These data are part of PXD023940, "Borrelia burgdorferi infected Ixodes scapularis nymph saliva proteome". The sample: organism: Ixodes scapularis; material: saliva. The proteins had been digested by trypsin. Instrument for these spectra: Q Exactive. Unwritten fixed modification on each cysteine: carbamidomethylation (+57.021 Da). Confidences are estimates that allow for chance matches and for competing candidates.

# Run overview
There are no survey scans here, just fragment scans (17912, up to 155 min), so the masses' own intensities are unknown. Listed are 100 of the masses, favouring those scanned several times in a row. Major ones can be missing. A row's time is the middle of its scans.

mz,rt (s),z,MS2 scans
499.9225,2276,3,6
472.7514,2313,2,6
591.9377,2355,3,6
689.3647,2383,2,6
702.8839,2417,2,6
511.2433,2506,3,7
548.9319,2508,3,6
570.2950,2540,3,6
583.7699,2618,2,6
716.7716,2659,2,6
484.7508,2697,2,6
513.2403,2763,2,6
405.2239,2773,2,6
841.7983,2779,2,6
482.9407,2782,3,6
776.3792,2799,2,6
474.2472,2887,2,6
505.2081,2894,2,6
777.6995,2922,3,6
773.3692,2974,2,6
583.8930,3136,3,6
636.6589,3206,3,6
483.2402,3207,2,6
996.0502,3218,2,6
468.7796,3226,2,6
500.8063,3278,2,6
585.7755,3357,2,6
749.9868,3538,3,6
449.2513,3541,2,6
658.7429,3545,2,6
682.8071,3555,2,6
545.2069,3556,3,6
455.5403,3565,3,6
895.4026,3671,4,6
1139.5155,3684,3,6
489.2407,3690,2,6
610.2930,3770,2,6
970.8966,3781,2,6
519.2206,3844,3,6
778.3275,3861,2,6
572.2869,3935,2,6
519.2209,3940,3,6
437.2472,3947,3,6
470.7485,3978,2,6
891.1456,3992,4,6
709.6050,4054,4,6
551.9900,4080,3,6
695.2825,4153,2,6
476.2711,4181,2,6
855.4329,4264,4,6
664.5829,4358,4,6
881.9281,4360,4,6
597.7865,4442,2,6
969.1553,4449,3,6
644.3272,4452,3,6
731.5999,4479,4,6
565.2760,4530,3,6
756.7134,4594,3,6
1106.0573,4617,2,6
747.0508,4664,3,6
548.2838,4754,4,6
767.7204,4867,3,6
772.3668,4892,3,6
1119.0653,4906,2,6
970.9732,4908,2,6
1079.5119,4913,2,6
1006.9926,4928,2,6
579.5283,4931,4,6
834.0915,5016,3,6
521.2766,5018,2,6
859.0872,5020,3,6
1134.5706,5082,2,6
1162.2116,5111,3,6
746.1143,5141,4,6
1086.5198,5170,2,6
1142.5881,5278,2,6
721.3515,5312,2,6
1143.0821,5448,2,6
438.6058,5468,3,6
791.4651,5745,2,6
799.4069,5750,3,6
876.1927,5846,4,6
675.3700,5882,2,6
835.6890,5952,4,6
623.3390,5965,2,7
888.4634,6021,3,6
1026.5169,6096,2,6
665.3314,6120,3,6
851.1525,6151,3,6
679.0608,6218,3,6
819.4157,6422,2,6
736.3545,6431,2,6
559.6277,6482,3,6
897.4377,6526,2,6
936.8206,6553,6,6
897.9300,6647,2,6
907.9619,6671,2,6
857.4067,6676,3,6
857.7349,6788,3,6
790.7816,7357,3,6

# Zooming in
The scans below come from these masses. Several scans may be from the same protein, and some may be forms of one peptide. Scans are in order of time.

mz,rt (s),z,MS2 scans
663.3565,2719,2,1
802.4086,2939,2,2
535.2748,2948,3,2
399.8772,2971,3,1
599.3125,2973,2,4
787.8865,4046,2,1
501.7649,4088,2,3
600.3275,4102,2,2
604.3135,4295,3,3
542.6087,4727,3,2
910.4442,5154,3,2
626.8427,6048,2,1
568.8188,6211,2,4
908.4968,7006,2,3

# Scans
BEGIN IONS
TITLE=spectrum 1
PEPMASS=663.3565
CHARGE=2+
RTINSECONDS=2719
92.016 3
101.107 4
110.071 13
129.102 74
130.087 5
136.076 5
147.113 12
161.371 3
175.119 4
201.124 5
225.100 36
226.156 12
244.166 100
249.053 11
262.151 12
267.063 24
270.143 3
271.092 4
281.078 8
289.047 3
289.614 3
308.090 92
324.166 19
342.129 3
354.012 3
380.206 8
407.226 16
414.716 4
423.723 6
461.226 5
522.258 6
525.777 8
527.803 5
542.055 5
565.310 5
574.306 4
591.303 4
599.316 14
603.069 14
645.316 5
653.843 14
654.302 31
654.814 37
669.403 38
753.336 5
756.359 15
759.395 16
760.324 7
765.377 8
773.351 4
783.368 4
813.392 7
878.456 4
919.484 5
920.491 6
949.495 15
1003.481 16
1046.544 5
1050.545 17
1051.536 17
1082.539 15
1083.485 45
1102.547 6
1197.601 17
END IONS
Annotated peaks: 101.107 = a1, 129.102 = y1-H2O, 130.087 = y1-NH3, 136.076 = Y immonium, 147.113 = y1, 226.156 = y2-H2O, 244.166 = y2, 407.226 = y3, 522.258 = y4, 525.777 = y9²⁺, 599.316 = y10²⁺, 765.377 = y6, 878.456 = y7, 919.484 = b8, 949.495 = y8, 1050.545 = y9, 1082.539 = b9, 1197.601 = y10
Proposed peptides:
- KFTAIKDDYPK | 99%

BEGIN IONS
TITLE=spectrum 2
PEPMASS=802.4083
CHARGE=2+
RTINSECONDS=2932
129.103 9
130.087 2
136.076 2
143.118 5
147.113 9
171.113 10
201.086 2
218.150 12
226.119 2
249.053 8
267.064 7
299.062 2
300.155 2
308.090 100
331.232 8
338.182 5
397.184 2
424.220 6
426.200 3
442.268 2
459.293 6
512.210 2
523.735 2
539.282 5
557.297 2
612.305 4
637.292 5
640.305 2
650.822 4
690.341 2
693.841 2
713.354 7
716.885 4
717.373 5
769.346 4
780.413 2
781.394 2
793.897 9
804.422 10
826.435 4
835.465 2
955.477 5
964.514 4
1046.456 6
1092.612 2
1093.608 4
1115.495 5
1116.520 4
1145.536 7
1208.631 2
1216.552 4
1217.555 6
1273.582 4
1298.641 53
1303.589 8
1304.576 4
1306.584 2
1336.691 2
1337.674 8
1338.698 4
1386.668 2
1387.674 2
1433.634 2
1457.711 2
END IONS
Annotated peaks: 129.103 = y1-H2O, 130.087 = y1-NH3, 136.076 = Y immonium, 147.113 = y1, 218.150 = y2, 331.232 = y3, 397.184 = b5, 442.268 = y4-NH3, 459.293 = y4, 512.210 = b6, 523.735 = b10²⁺, 637.292 = b12²⁺, 640.305 = b7, 693.841 = b13²⁺, 716.885 = y12²⁺, 769.346 = b8, 793.897 = prec-NH3²⁺, 835.465 = y7, 964.514 = y8, 1046.456 = b10, 1092.612 = y9, 1145.536 = b11, 1273.582 = b12, 1386.668 = b13, 1387.674 = b13 M+1, 1457.711 = b14
Proposed peptides:
- GGGPQDKENYVQLAK | 99%

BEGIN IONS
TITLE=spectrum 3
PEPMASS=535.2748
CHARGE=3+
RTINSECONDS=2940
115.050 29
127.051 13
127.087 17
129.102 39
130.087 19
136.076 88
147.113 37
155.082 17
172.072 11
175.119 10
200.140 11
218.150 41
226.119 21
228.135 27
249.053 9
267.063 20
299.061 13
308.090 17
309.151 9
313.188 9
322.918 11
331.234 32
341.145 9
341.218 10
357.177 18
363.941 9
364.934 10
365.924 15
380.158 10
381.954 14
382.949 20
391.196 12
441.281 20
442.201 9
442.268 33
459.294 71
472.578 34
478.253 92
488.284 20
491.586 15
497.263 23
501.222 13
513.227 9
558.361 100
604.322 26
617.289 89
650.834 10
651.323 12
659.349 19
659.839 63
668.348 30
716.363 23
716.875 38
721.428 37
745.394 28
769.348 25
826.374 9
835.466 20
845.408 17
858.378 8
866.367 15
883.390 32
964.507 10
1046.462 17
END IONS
The same neutral mass as scan 2, at another charge and at about the same time. Shared peaks include that scan's b10, y1, y2, y3, y4, y7, y8 and y12²⁺.
Annotated peaks: 115.050 = b2, 127.087 = internal-GP-CO, 129.102 = y1-H2O, 130.087 = y1-NH3, 136.076 = Y immonium, 147.113 = y1, 155.082 = internal-GP, 172.072 = b3, 200.140 = y2-H2O, 218.150 = y2, 226.119 = internal-PQ, 228.135 = internal-VQ, 313.188 = internal-QLA, 331.234 = y3, 341.145 = internal-PQD, 341.218 = internal-VQL, 380.158 = b5-NH3, 391.196 = internal-YVQ, 441.281 = y4-H2O, 442.201 = b9²⁺, 442.268 = y4-NH3, 459.294 = y4, 478.253 = y12³⁺, 497.263 = y13³⁺, 558.361 = y5, 604.322 = y10²⁺, 659.349 = y11-H2O²⁺, 659.839 = y11-NH3²⁺, 668.348 = y11²⁺, 716.875 = y12²⁺, 721.428 = y6, 745.394 = y13²⁺, 769.348 = b8, 835.466 = y7, 866.367 = b9-NH3, 883.390 = b9, 964.507 = y8, 1046.462 = b10
Proposed peptides:
- GGGPQDKENYVQLAK | 99%

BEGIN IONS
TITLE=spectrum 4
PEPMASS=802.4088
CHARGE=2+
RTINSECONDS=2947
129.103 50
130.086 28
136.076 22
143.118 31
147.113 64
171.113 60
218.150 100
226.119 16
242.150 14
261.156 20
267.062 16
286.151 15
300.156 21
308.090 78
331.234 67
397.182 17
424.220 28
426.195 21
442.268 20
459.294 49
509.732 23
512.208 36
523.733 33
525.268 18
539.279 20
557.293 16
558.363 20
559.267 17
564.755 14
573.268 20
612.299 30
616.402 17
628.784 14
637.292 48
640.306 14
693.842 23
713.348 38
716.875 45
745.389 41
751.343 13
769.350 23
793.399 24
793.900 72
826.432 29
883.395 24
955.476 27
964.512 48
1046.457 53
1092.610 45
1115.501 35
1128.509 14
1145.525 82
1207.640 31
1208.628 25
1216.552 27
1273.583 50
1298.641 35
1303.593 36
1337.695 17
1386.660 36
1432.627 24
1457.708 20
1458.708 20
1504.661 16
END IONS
Same neutral mass as scan 3, in a different charge state and at about the same time. The peaks in common include that scan's y1, y2, y3, y4, y5, y8, y12²⁺ and y13²⁺.
Annotated peaks: 129.103 = y1-H2O, 130.086 = y1-NH3, 136.076 = Y immonium, 147.113 = y1, 218.150 = y2, 226.119 = internal-PQ, 242.150 = internal-QL, 331.234 = y3, 397.182 = b5, 442.268 = y4-NH3, 459.294 = y4, 512.208 = b6, 523.733 = b10²⁺, 558.363 = y5, 564.755 = b11-NH3²⁺, 573.268 = b11²⁺, 628.784 = b12-NH3²⁺, 637.292 = b12²⁺, 640.306 = b7, 693.842 = b13²⁺, 716.875 = y12²⁺, 745.389 = y13²⁺, 751.343 = b8-H2O, 769.350 = b8, 793.399 = prec-H2O²⁺, 793.900 = prec-NH3²⁺, 883.395 = b9, 964.512 = y8, 1046.457 = b10, 1092.610 = y9, 1128.509 = b11-NH3, 1145.525 = b11, 1207.640 = y10, 1273.583 = b12, 1386.660 = b13, 1457.708 = b14, 1458.708 = b14 M+1
Proposed peptides:
- GGGPQDKENYVQLAK | 99%

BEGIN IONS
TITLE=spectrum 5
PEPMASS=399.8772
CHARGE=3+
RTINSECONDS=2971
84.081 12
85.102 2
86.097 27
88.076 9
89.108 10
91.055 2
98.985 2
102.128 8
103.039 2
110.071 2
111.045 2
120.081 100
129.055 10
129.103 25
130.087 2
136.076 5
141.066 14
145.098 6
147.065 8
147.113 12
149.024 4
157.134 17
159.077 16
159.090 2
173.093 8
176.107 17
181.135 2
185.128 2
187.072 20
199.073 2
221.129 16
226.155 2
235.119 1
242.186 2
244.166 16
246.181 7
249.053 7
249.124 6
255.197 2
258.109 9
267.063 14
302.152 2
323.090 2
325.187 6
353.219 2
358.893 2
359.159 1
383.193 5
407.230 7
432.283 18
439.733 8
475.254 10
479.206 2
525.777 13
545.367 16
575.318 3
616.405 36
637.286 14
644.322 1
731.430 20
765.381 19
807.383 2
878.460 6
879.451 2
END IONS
Relative to scan 1, the neutral mass is about 128.09 Da lighter. Shared peaks include that scan's y1, y2, y3, y6, y7 and y9²⁺.
Annotated peaks: 84.081 = K-NH3 immonium, 86.097 = L/I immonium, 120.081 = F immonium, 129.103 = y1-H2O, 130.087 = y1-NH3, 136.076 = Y immonium, 145.098 = internal-TA-CO, 147.113 = y1, 157.134 = internal-AI-CO, 173.093 = internal-TA, 185.128 = internal-AI, 221.129 = a2, 226.155 = y2-H2O, 242.186 = internal-IK, 244.166 = y2, 249.124 = b2, 302.152 = b3-H2O, 359.159 = internal-KDD, 383.193 = y6²⁺, 407.230 = y3, 439.733 = y7²⁺, 475.254 = y8²⁺, 525.777 = y9²⁺, 637.286 = y5, 765.381 = y6, 878.460 = y7
Proposed peptides:
- FTAIKDDYPK | 99%

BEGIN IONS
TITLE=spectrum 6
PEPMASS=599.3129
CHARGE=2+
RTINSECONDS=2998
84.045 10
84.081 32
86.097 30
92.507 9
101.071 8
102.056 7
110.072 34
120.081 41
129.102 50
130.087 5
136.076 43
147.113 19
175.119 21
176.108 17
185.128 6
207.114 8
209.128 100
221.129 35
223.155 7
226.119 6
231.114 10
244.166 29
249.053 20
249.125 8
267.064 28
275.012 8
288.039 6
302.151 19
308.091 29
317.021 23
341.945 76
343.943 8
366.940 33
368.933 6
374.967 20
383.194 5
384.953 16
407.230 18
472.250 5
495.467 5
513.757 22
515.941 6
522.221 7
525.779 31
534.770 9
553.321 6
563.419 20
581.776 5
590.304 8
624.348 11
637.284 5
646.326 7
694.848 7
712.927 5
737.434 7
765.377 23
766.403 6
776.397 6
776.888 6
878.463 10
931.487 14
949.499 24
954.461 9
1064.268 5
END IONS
Same neutral mass as scan 5, at another charge and at about the same time. Shared peaks include scan 5's y1, y2, y3, y5, y6, y6²⁺, y7 and y9²⁺.
Annotated peaks: 84.081 = K-NH3 immonium, 86.097 = L/I immonium, 120.081 = F immonium, 129.102 = y1-H2O, 130.087 = y1-NH3, 136.076 = Y immonium, 147.113 = y1, 221.129 = a2, 231.114 = b2-H2O, 244.166 = y2, 249.125 = b2, 302.151 = b3-H2O, 383.194 = y6²⁺, 407.230 = y3, 522.221 = internal-KDDY, 525.779 = y9²⁺, 590.304 = prec-H2O²⁺, 637.284 = y5, 765.377 = y6, 878.463 = y7, 931.487 = y8-H2O, 949.499 = y8, 954.461 = b8
Proposed peptides:
- FTAIKDDYPK | 99%

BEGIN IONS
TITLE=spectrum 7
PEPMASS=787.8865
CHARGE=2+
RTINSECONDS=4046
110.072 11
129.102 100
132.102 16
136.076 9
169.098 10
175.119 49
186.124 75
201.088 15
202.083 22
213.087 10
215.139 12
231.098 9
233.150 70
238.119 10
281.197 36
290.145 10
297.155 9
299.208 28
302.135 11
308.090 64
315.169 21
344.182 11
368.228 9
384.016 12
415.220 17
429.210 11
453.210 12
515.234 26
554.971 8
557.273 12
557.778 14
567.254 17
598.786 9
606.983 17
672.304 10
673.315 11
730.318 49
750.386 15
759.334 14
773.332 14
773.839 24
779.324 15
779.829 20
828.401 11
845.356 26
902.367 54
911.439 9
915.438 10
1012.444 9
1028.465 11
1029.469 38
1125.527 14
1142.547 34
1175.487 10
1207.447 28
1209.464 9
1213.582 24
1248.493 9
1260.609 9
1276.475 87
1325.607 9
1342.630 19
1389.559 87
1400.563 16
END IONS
Annotated peaks: 132.102 = y1, 202.083 = b2, 215.139 = y2-H2O, 233.150 = y2, 297.155 = b3-H2O, 302.135 = internal-AET, 315.169 = b3, 344.182 = y3-H2O, 415.220 = y4-H2O, 429.210 = b4, 515.234 = b9²⁺, 557.273 = b5, 598.786 = b11-NH3²⁺, 672.304 = b6, 1012.444 = b9-NH3, 1029.469 = b9, 1125.527 = b10-NH3, 1142.547 = b10, 1213.582 = b11, 1260.609 = y11, 1325.607 = b12-NH3, 1342.630 = b12
Proposed peptides:
- NSLNQDKNDIAETL | 99%

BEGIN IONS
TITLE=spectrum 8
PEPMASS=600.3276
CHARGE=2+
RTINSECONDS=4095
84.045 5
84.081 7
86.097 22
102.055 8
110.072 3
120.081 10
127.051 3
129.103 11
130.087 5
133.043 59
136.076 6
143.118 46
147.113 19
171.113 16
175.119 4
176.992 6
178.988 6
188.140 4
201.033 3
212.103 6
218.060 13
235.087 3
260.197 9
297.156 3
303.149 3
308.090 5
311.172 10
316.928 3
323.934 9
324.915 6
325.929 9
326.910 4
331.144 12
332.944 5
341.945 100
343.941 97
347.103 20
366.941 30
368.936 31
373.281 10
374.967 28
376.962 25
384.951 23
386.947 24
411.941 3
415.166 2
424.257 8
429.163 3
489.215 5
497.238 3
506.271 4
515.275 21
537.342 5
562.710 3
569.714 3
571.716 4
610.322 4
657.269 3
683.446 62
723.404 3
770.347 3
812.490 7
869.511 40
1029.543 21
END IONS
Annotated peaks: 84.045 = E-H2O immonium, 84.081 = K-NH3 immonium, 86.097 = L/I immonium, 102.055 = E immonium, 129.103 = y1-H2O, 130.087 = y1-NH3, 133.043 = C(cam) immonium, 143.118 = a2, 147.113 = y1, 171.113 = b2, 260.197 = y2, 303.149 = a3, 311.172 = internal-PNV, 331.144 = b3, 347.103 = internal-CGE, 373.281 = y3, 424.257 = internal-PNVL, 506.271 = y9-H2O²⁺, 515.275 = y9²⁺, 537.342 = internal-PNVLL, 683.446 = y6, 812.490 = y7, 869.511 = y8, 1029.543 = y9
Proposed peptides:
- GLCGEPNVLLK | 99%

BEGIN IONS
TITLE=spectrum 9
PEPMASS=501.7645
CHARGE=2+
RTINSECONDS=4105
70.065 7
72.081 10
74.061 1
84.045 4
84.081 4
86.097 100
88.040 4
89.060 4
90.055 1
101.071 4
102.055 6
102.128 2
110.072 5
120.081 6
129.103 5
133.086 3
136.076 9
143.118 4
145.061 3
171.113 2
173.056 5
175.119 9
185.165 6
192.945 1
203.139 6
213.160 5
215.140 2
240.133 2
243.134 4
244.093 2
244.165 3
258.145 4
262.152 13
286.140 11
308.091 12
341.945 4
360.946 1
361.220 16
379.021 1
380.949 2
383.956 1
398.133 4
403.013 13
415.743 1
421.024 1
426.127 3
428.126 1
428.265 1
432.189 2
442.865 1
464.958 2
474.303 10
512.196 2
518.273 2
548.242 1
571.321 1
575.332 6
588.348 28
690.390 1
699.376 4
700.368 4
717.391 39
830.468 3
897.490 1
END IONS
Annotated peaks: 72.081 = V immonium, 84.045 = E-H2O immonium, 86.097 = L/I immonium, 88.040 = a1, 102.055 = E immonium, 143.118 = internal-GL-CO, 145.061 = a2, 171.113 = internal-GL, 173.056 = b2, 175.119 = y1, 185.165 = internal-LV-CO, 213.160 = internal-LV, 215.140 = internal-LE-CO, 243.134 = internal-LE, 244.093 = internal-EN, 258.145 = a3, 262.152 = y2, 286.140 = b3, 361.220 = y3, 415.743 = y7²⁺, 474.303 = y4, 512.196 = b5-NH3, 571.321 = y5-NH3, 588.348 = y5, 699.376 = y6-H2O, 700.368 = y6-NH3, 717.391 = y6, 830.468 = y7
Proposed peptides:
- DGLENLVSR | 99%

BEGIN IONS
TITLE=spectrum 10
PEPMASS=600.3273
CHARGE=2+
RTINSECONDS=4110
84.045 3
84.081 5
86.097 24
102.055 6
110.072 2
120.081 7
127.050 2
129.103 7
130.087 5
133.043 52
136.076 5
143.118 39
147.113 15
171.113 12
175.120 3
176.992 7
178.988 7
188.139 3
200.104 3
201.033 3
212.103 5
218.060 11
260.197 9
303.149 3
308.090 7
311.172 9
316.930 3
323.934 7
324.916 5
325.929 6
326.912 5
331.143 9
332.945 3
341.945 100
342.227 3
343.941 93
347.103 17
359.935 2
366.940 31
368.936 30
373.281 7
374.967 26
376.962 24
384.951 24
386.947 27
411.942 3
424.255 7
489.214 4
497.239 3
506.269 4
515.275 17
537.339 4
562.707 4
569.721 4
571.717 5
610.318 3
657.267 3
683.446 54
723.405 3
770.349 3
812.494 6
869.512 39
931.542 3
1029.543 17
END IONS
Same precursor as scan 8 and at about the same time. The peaks in common include scan 8's y1, y2, y3, y6, y7, y8, y9 and y9²⁺.
Annotated peaks: 84.045 = E-H2O immonium, 84.081 = K-NH3 immonium, 86.097 = L/I immonium, 102.055 = E immonium, 129.103 = y1-H2O, 130.087 = y1-NH3, 133.043 = C(cam) immonium, 143.118 = a2, 147.113 = y1, 171.113 = b2, 260.197 = y2, 303.149 = a3, 311.172 = internal-PNV, 331.143 = b3, 342.227 = y6²⁺, 347.103 = internal-CGE, 373.281 = y3, 424.255 = internal-PNVL, 506.269 = y9-H2O²⁺, 515.275 = y9²⁺, 537.339 = internal-PNVLL, 683.446 = y6, 812.494 = y7, 869.512 = y8, 1029.543 = y9
Proposed peptides:
- GLCGEPNVLLK | 99%

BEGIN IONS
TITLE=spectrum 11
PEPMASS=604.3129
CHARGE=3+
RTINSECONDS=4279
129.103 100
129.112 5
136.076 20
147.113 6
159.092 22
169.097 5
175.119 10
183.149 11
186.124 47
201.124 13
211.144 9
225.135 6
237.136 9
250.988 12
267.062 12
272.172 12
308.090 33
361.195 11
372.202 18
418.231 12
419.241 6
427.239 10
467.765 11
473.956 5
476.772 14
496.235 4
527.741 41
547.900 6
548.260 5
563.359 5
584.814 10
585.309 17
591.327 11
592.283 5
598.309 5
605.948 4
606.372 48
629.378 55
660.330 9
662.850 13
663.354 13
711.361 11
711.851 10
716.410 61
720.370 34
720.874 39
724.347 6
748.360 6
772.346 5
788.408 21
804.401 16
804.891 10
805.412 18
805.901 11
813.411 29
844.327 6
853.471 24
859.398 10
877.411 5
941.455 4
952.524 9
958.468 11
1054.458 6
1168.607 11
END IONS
Annotated peaks: 129.112 = R immonium, 159.092 = W immonium, 169.097 = b2-NH3, 175.119 = y1, 183.149 = internal-PL-CO, 186.124 = b2, 201.124 = internal-VT, 211.144 = internal-PL, 237.136 = internal-VH, 272.172 = y2, 372.202 = b3, 418.231 = y7-H2O²⁺, 419.241 = y3, 427.239 = y7²⁺, 467.765 = y8-H2O²⁺, 476.772 = y8²⁺, 548.260 = b10²⁺, 584.814 = y10²⁺, 585.309 = y15³⁺, 598.309 = prec-H2O³⁺, 629.378 = y5, 662.850 = y12²⁺, 663.354 = y12²⁺ M+1, 711.361 = y13-H2O²⁺, 711.851 = y13-NH3²⁺, 716.410 = y6, 720.370 = y13²⁺, 720.874 = y13²⁺ M+1, 804.401 = y14-H2O²⁺, 804.891 = y14-NH3²⁺, 813.411 = y14²⁺, 853.471 = y7, 859.398 = b8, 952.524 = y8, 958.468 = b9, 1168.607 = y10
Proposed peptides:
- GKWN(deam)GVTDVHSPLFPR | 95%

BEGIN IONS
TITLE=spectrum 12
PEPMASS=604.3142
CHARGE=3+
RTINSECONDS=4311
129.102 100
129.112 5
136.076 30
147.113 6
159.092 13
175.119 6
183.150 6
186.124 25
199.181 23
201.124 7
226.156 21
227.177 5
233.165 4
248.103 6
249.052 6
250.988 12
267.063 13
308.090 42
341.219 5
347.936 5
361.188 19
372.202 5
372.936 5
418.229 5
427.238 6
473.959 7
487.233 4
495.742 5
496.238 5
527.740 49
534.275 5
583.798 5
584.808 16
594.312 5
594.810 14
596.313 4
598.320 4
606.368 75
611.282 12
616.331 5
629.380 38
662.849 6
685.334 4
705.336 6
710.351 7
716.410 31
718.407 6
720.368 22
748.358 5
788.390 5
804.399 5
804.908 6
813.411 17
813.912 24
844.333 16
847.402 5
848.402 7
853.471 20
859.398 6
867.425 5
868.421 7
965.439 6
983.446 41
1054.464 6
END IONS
The same precursor as scan 11. The peaks in common include that scan's y5, y6, y7, y7²⁺, y10²⁺, y12²⁺, y13²⁺ and y14²⁺.
Annotated peaks: 159.092 = W immonium, 175.119 = y1, 186.124 = b2, 372.202 = b3, 418.229 = y7-H2O²⁺, 427.238 = y7²⁺, 487.233 = b4, 584.808 = y10²⁺, 598.320 = prec-H2O³⁺, 629.380 = y5, 662.849 = y12²⁺, 716.410 = y6, 720.368 = y13²⁺, 804.399 = y14-H2O²⁺, 804.908 = y14-NH3²⁺, 813.411 = y14²⁺, 813.912 = y14²⁺ M+1, 853.471 = y7, 859.398 = b8
Proposed peptides:
- GKWN(deam)GVTDVHSPLFPR | 99%

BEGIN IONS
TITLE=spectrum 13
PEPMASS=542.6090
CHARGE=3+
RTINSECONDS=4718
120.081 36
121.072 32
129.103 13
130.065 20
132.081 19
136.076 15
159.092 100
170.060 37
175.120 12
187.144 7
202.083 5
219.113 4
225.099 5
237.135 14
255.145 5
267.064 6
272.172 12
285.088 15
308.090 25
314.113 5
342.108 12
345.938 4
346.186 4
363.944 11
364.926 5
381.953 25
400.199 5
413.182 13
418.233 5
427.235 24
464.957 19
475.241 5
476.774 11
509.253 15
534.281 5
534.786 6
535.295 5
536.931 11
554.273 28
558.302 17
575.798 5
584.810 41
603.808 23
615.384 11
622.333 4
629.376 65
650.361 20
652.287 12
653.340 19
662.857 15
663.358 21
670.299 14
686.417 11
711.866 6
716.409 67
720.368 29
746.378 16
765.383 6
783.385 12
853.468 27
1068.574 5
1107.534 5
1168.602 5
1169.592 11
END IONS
Relative to scan 11, the neutral mass is about 185.11 Da lighter. Shared peaks include that scan's y6, y7, y7²⁺, y8²⁺, y10, y10²⁺, y12²⁺ and y13²⁺.
Annotated peaks: 120.081 = F immonium, 159.092 = W immonium, 175.120 = y1, 225.099 = internal-HS, 237.135 = internal-VH, 255.145 = y2-NH3, 272.172 = y2, 285.088 = b2-NH3, 342.108 = b3-NH3, 418.233 = y7-H2O²⁺, 427.235 = y7²⁺, 476.774 = y8²⁺, 534.281 = y9²⁺, 534.786 = y9²⁺ M+1, 536.931 = prec-NH3³⁺, 575.798 = y10-H2O²⁺, 584.810 = y10²⁺, 629.376 = y5, 662.857 = y12²⁺, 663.358 = y12²⁺ M+1, 711.866 = y13-NH3²⁺, 716.409 = y6, 720.368 = y13²⁺, 853.468 = y7, 1168.602 = y10
Proposed peptides:
- WN(deam)GVTDVHSPLFPR | 90%

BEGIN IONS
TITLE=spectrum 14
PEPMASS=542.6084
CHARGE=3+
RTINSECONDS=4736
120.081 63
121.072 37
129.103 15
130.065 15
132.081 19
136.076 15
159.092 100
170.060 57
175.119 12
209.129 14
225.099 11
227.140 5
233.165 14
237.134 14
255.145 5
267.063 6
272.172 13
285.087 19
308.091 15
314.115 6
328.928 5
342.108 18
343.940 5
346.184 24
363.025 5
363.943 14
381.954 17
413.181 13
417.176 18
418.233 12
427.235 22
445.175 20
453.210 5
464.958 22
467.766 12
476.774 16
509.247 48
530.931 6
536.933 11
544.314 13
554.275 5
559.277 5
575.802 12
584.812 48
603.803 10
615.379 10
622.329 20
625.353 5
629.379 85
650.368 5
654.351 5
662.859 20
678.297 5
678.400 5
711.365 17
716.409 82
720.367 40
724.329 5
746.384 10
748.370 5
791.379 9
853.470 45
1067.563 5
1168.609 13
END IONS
The same precursor as scan 13 and at about the same time. Shared peaks include that scan's y6, y7, y7²⁺, y8²⁺, y10, y10²⁺, y12²⁺ and y13²⁺.
Annotated peaks: 120.081 = F immonium, 159.092 = W immonium, 175.119 = y1, 225.099 = internal-HS, 237.134 = internal-VH, 255.145 = y2-NH3, 272.172 = y2, 285.087 = b2-NH3, 342.108 = b3-NH3, 418.233 = y7-H2O²⁺, 427.235 = y7²⁺, 453.210 = internal-TDVH, 467.766 = y8-H2O²⁺, 476.774 = y8²⁺, 536.933 = prec-NH3³⁺, 575.802 = y10-H2O²⁺, 584.812 = y10²⁺, 629.379 = y5, 654.351 = y12-NH3²⁺, 662.859 = y12²⁺, 711.365 = y13-H2O²⁺, 716.409 = y6, 720.367 = y13²⁺, 853.470 = y7, 1067.563 = y9, 1168.609 = y10
Proposed peptides:
- WN(deam)GVTDVHSPLFPR | 90%

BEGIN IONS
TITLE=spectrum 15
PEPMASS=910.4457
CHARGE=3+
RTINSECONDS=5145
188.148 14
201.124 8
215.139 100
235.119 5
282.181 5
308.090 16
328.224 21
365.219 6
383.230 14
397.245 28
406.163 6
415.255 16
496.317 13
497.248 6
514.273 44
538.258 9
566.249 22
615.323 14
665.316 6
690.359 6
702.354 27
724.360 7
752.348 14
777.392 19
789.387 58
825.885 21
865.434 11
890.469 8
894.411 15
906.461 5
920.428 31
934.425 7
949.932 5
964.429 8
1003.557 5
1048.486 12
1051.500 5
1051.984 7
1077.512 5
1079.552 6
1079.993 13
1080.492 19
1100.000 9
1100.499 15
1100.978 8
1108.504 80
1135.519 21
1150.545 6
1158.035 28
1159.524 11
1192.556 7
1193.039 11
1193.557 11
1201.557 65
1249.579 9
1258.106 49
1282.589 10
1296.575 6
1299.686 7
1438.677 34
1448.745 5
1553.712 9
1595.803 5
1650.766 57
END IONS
Annotated peaks: 201.124 = internal-LS, 215.139 = b2, 235.119 = internal-HP, 328.224 = b3, 397.245 = b4-H2O, 415.255 = b4, 496.317 = b5-H2O, 497.248 = y4-NH3, 514.273 = y4, 615.323 = y5, 702.354 = y6, 789.387 = y7, 825.885 = y15²⁺, 894.411 = y16²⁺, 920.428 = y8, 949.932 = y17-NH3²⁺, 1048.486 = y9, 1079.993 = y19²⁺, 1080.492 = y19²⁺ M+1, 1135.519 = y10, 1158.035 = y21²⁺, 1192.556 = y22-H2O²⁺, 1193.039 = y22-NH3²⁺, 1201.557 = y22²⁺, 1249.579 = y23-NH3²⁺, 1258.106 = y23²⁺, 1282.589 = y11, 1438.677 = y13, 1553.712 = y14, 1650.766 = y15
Proposed peptides:
- TLLSVGGWQHPN(deam)GVFSQMSSTPQNR | 98%

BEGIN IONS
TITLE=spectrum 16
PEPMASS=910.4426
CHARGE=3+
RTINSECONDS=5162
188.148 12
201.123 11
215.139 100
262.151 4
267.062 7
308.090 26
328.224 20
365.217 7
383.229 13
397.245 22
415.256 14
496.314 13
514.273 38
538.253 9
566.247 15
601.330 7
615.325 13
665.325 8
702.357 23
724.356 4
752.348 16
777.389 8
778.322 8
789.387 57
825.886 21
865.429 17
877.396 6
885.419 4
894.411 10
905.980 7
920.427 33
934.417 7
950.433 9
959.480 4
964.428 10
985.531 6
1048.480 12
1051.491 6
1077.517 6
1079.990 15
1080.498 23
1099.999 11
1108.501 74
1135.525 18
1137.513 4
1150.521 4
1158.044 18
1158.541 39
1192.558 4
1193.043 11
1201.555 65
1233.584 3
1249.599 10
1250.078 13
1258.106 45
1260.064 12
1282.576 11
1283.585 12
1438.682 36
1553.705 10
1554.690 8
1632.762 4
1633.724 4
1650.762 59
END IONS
The same precursor as scan 15 and at about the same time. Shared peaks include scan 15's y14, y15, y15²⁺, y16²⁺, y19²⁺, y21²⁺, y22²⁺ and y23²⁺.
Annotated peaks: 201.123 = internal-LS, 215.139 = b2, 328.224 = b3, 397.245 = b4-H2O, 415.256 = b4, 496.314 = b5-H2O, 514.273 = y4, 615.325 = y5, 702.357 = y6, 789.387 = y7, 825.886 = y15²⁺, 885.419 = y16-H2O²⁺, 894.411 = y16²⁺, 920.427 = y8, 1048.480 = y9, 1051.491 = y18²⁺, 1079.990 = y19²⁺, 1080.498 = y19²⁺ M+1, 1099.999 = b21-NH3²⁺, 1108.501 = y20²⁺, 1135.525 = y10, 1158.044 = y21²⁺, 1158.541 = y21²⁺ M+1, 1192.558 = y22-H2O²⁺, 1193.043 = y22-NH3²⁺, 1201.555 = y22²⁺, 1249.599 = y23-NH3²⁺, 1258.106 = y23²⁺, 1282.576 = y11, 1283.585 = y11 M+1, 1438.682 = y13, 1553.705 = y14, 1632.762 = y15-H2O, 1633.724 = y15-NH3, 1650.762 = y15
Proposed peptides:
- TLLSVGGWQHPN(deam)GVFSQMSSTPQNR | 99%

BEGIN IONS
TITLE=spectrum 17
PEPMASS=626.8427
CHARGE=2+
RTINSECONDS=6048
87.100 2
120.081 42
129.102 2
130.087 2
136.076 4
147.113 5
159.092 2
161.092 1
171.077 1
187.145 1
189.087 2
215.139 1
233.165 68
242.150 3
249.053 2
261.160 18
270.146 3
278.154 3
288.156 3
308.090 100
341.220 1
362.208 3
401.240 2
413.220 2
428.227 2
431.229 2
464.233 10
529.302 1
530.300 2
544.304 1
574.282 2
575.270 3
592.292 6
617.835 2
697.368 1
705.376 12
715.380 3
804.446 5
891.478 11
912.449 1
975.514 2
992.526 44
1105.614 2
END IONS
Annotated peaks: 120.081 = F immonium, 129.102 = y1-H2O, 130.087 = y1-NH3, 147.113 = y1, 159.092 = W immonium, 161.092 = internal-TS-CO, 171.077 = internal-TS-H2O, 187.145 = internal-IT-CO, 189.087 = internal-TS, 215.139 = internal-IT, 233.165 = a2, 242.150 = internal-LQ, 261.160 = b2, 270.146 = internal-TSV-H2O, 278.154 = y2, 288.156 = internal-TSV, 341.220 = internal-VLQ, 362.208 = b3, 401.240 = internal-ITSV, 428.227 = internal-LQW, 431.229 = b4-H2O, 464.233 = y3, 530.300 = b5-H2O, 544.304 = y9-H2O²⁺, 574.282 = y4-H2O, 575.270 = y4-NH3, 592.292 = y4, 617.835 = prec-H2O²⁺, 705.376 = y5, 804.446 = y6, 891.478 = y7, 992.526 = y8, 1105.614 = y9
Proposed peptides:
- FITSVLQWMK | 99%

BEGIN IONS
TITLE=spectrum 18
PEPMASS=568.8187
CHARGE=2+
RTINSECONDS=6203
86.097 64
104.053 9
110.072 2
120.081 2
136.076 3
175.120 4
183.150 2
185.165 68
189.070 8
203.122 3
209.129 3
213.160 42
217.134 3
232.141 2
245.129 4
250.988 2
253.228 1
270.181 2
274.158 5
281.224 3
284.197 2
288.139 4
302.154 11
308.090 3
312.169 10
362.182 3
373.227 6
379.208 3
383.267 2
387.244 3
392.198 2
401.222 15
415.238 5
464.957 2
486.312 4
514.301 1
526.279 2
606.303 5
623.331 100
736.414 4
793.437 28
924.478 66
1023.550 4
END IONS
Annotated peaks: 86.097 = L/I immonium, 104.053 = M immonium, 120.081 = F immonium, 175.120 = y1, 185.165 = a2, 189.070 = internal-MG, 213.160 = b2, 217.134 = internal-PF-CO, 232.141 = y2, 245.129 = internal-PF, 288.139 = internal-VMG, 302.154 = internal-MGI, 312.169 = y5²⁺, 362.182 = y3-NH3, 373.227 = a4, 379.208 = y3, 392.198 = internal-PFF, 401.222 = b4, 415.238 = internal-GIPF, 486.312 = a5, 514.301 = b5, 526.279 = y4, 606.303 = y5-NH3, 623.331 = y5, 736.414 = y6, 793.437 = y7, 924.478 = y8, 1023.550 = y9
Proposed peptides:
- LVMGIPFFGR | 99%

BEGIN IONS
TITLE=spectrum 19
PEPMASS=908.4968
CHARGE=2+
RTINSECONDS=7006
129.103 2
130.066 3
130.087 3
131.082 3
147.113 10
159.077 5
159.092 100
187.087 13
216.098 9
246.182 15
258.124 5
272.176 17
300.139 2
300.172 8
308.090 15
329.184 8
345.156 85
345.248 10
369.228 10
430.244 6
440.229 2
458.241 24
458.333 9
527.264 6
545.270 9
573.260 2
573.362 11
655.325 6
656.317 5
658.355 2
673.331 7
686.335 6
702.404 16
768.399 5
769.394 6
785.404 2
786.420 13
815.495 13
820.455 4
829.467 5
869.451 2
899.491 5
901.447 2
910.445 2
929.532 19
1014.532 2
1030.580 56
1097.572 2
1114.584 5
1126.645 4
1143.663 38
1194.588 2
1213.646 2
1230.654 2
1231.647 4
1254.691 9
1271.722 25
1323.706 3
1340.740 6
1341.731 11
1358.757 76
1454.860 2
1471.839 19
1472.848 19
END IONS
Annotated peaks: 129.103 = y1-H2O, 130.087 = y1-NH3, 131.082 = a2, 147.113 = y1, 159.077 = b2, 159.092 = W immonium, 216.098 = internal-SQ, 246.182 = y2, 258.124 = internal-AW, 272.176 = internal-WL-CO, 300.172 = internal-WL, 329.184 = internal-LSQ, 345.156 = b3, 345.248 = y3, 430.244 = a4, 440.229 = b4-H2O, 458.241 = b4, 458.333 = y4, 527.264 = b5-H2O, 545.270 = b5, 573.362 = y5, 655.325 = b6-H2O, 673.331 = b6, 702.404 = y6, 768.399 = b7-H2O, 769.394 = b7-NH3, 786.420 = b7, 815.495 = y7, 820.455 = y14-H2O²⁺, 829.467 = y14²⁺, 869.451 = b8-H2O, 899.491 = prec-H2O²⁺, 929.532 = y8, 1030.580 = y9, 1097.572 = b10-NH3, 1114.584 = b10, 1126.645 = y10-NH3, 1143.663 = y10, 1254.691 = y11-NH3, 1271.722 = y11, 1340.740 = y12-H2O, 1341.731 = y12-NH3, 1358.757 = y12, 1471.839 = y13, 1472.848 = y13 M+1
Proposed peptides:
- SAWLSQLTNLEDLVVK | 75%

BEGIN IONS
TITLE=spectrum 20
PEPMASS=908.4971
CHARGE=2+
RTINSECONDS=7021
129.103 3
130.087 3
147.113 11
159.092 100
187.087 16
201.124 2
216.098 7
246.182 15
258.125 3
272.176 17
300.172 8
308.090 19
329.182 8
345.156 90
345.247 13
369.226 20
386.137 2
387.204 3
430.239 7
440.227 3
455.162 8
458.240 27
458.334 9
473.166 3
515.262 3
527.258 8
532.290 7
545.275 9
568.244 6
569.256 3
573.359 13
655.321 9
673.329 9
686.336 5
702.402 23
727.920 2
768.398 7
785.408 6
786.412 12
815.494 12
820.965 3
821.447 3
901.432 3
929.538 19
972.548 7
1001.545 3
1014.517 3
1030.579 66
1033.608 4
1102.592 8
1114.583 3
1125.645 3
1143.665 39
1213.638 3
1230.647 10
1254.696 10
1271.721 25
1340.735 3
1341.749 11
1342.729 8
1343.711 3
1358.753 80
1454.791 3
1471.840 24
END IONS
Annotated peaks: 129.103 = y1-H2O, 130.087 = y1-NH3, 147.113 = y1, 159.092 = W immonium, 201.124 = internal-LS, 216.098 = internal-SQ, 246.182 = y2, 258.125 = internal-AW, 272.176 = internal-WL-CO, 300.172 = internal-WL, 329.182 = internal-LSQ, 345.156 = b3, 345.247 = y3, 387.204 = internal-WLS, 440.227 = b4-H2O, 458.240 = b4, 458.334 = y4, 515.262 = internal-WLSQ, 527.258 = b5-H2O, 545.275 = b5, 573.359 = y5, 655.321 = b6-H2O, 673.329 = b6, 702.402 = y6, 768.398 = b7-H2O, 786.412 = b7, 815.494 = y7, 929.538 = y8, 1030.579 = y9, 1114.583 = b10, 1125.645 = y10-H2O, 1143.665 = y10, 1254.696 = y11-NH3, 1271.721 = y11, 1340.735 = y12-H2O, 1358.753 = y12, 1454.791 = y13-NH3, 1471.840 = y13
Proposed peptides:
- SAWLSQLTNLEDLVVK | 75%

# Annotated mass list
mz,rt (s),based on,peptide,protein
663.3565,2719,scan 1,KFTAIKDDYPK,Putative chitinase (A0A4D5RBB9)
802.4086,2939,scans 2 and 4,GGGPQDKENYVQLAK,Putative chitinase (A0A4D5RBB9)
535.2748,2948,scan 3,GGGPQDKENYVQLAK,Putative chitinase (A0A4D5RBB9)
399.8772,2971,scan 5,FTAIKDDYPK,Putative chitinase (A0A4D5RBB9)
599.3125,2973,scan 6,FTAIKDDYPK,Putative chitinase (A0A4D5RBB9)
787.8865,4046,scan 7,NSLNQDKNDIAETL,Putative chitinase (A0A4D5RBB9)
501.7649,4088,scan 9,DGLENLVSR,Putative chitinase (A0A4D5RBB9)
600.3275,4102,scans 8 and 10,GLCGEPNVLLK,Putative chitinase (A0A4D5RBB9)
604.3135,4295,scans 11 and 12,GKWN(deam)GVTDVHSPLFPR,Putative chitinase (A0A4D5RBB9)
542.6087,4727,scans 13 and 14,WN(deam)GVTDVHSPLFPR,Putative chitinase (A0A4D5RBB9)
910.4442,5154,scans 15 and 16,TLLSVGGWQHPN(deam)GVFSQMSSTPQNR,Putative chitinase (A0A4D5RBB9)
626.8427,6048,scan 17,FITSVLQWMK,Putative chitinase (A0A4D5RBB9)
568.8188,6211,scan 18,LVMGIPFFGR,Putative chitinase (A0A4D5RBB9)
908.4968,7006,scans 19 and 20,SAWLSQLTNLEDLVVK (uncertain),-

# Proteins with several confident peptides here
- Scans 1, 2, 3, 4, 5, 6, 7, 8, 9, 10, 11, 12, 13, 14, 15, 16, 17 and 18: 11 peptides of Putative chitinase (A0A4D5RBB9). These scans cover residues 106-116, 119-143, 146-155, 175-189, 238-253, 267-275, 282-291, 393-403 and 407-420 of its 420 residues.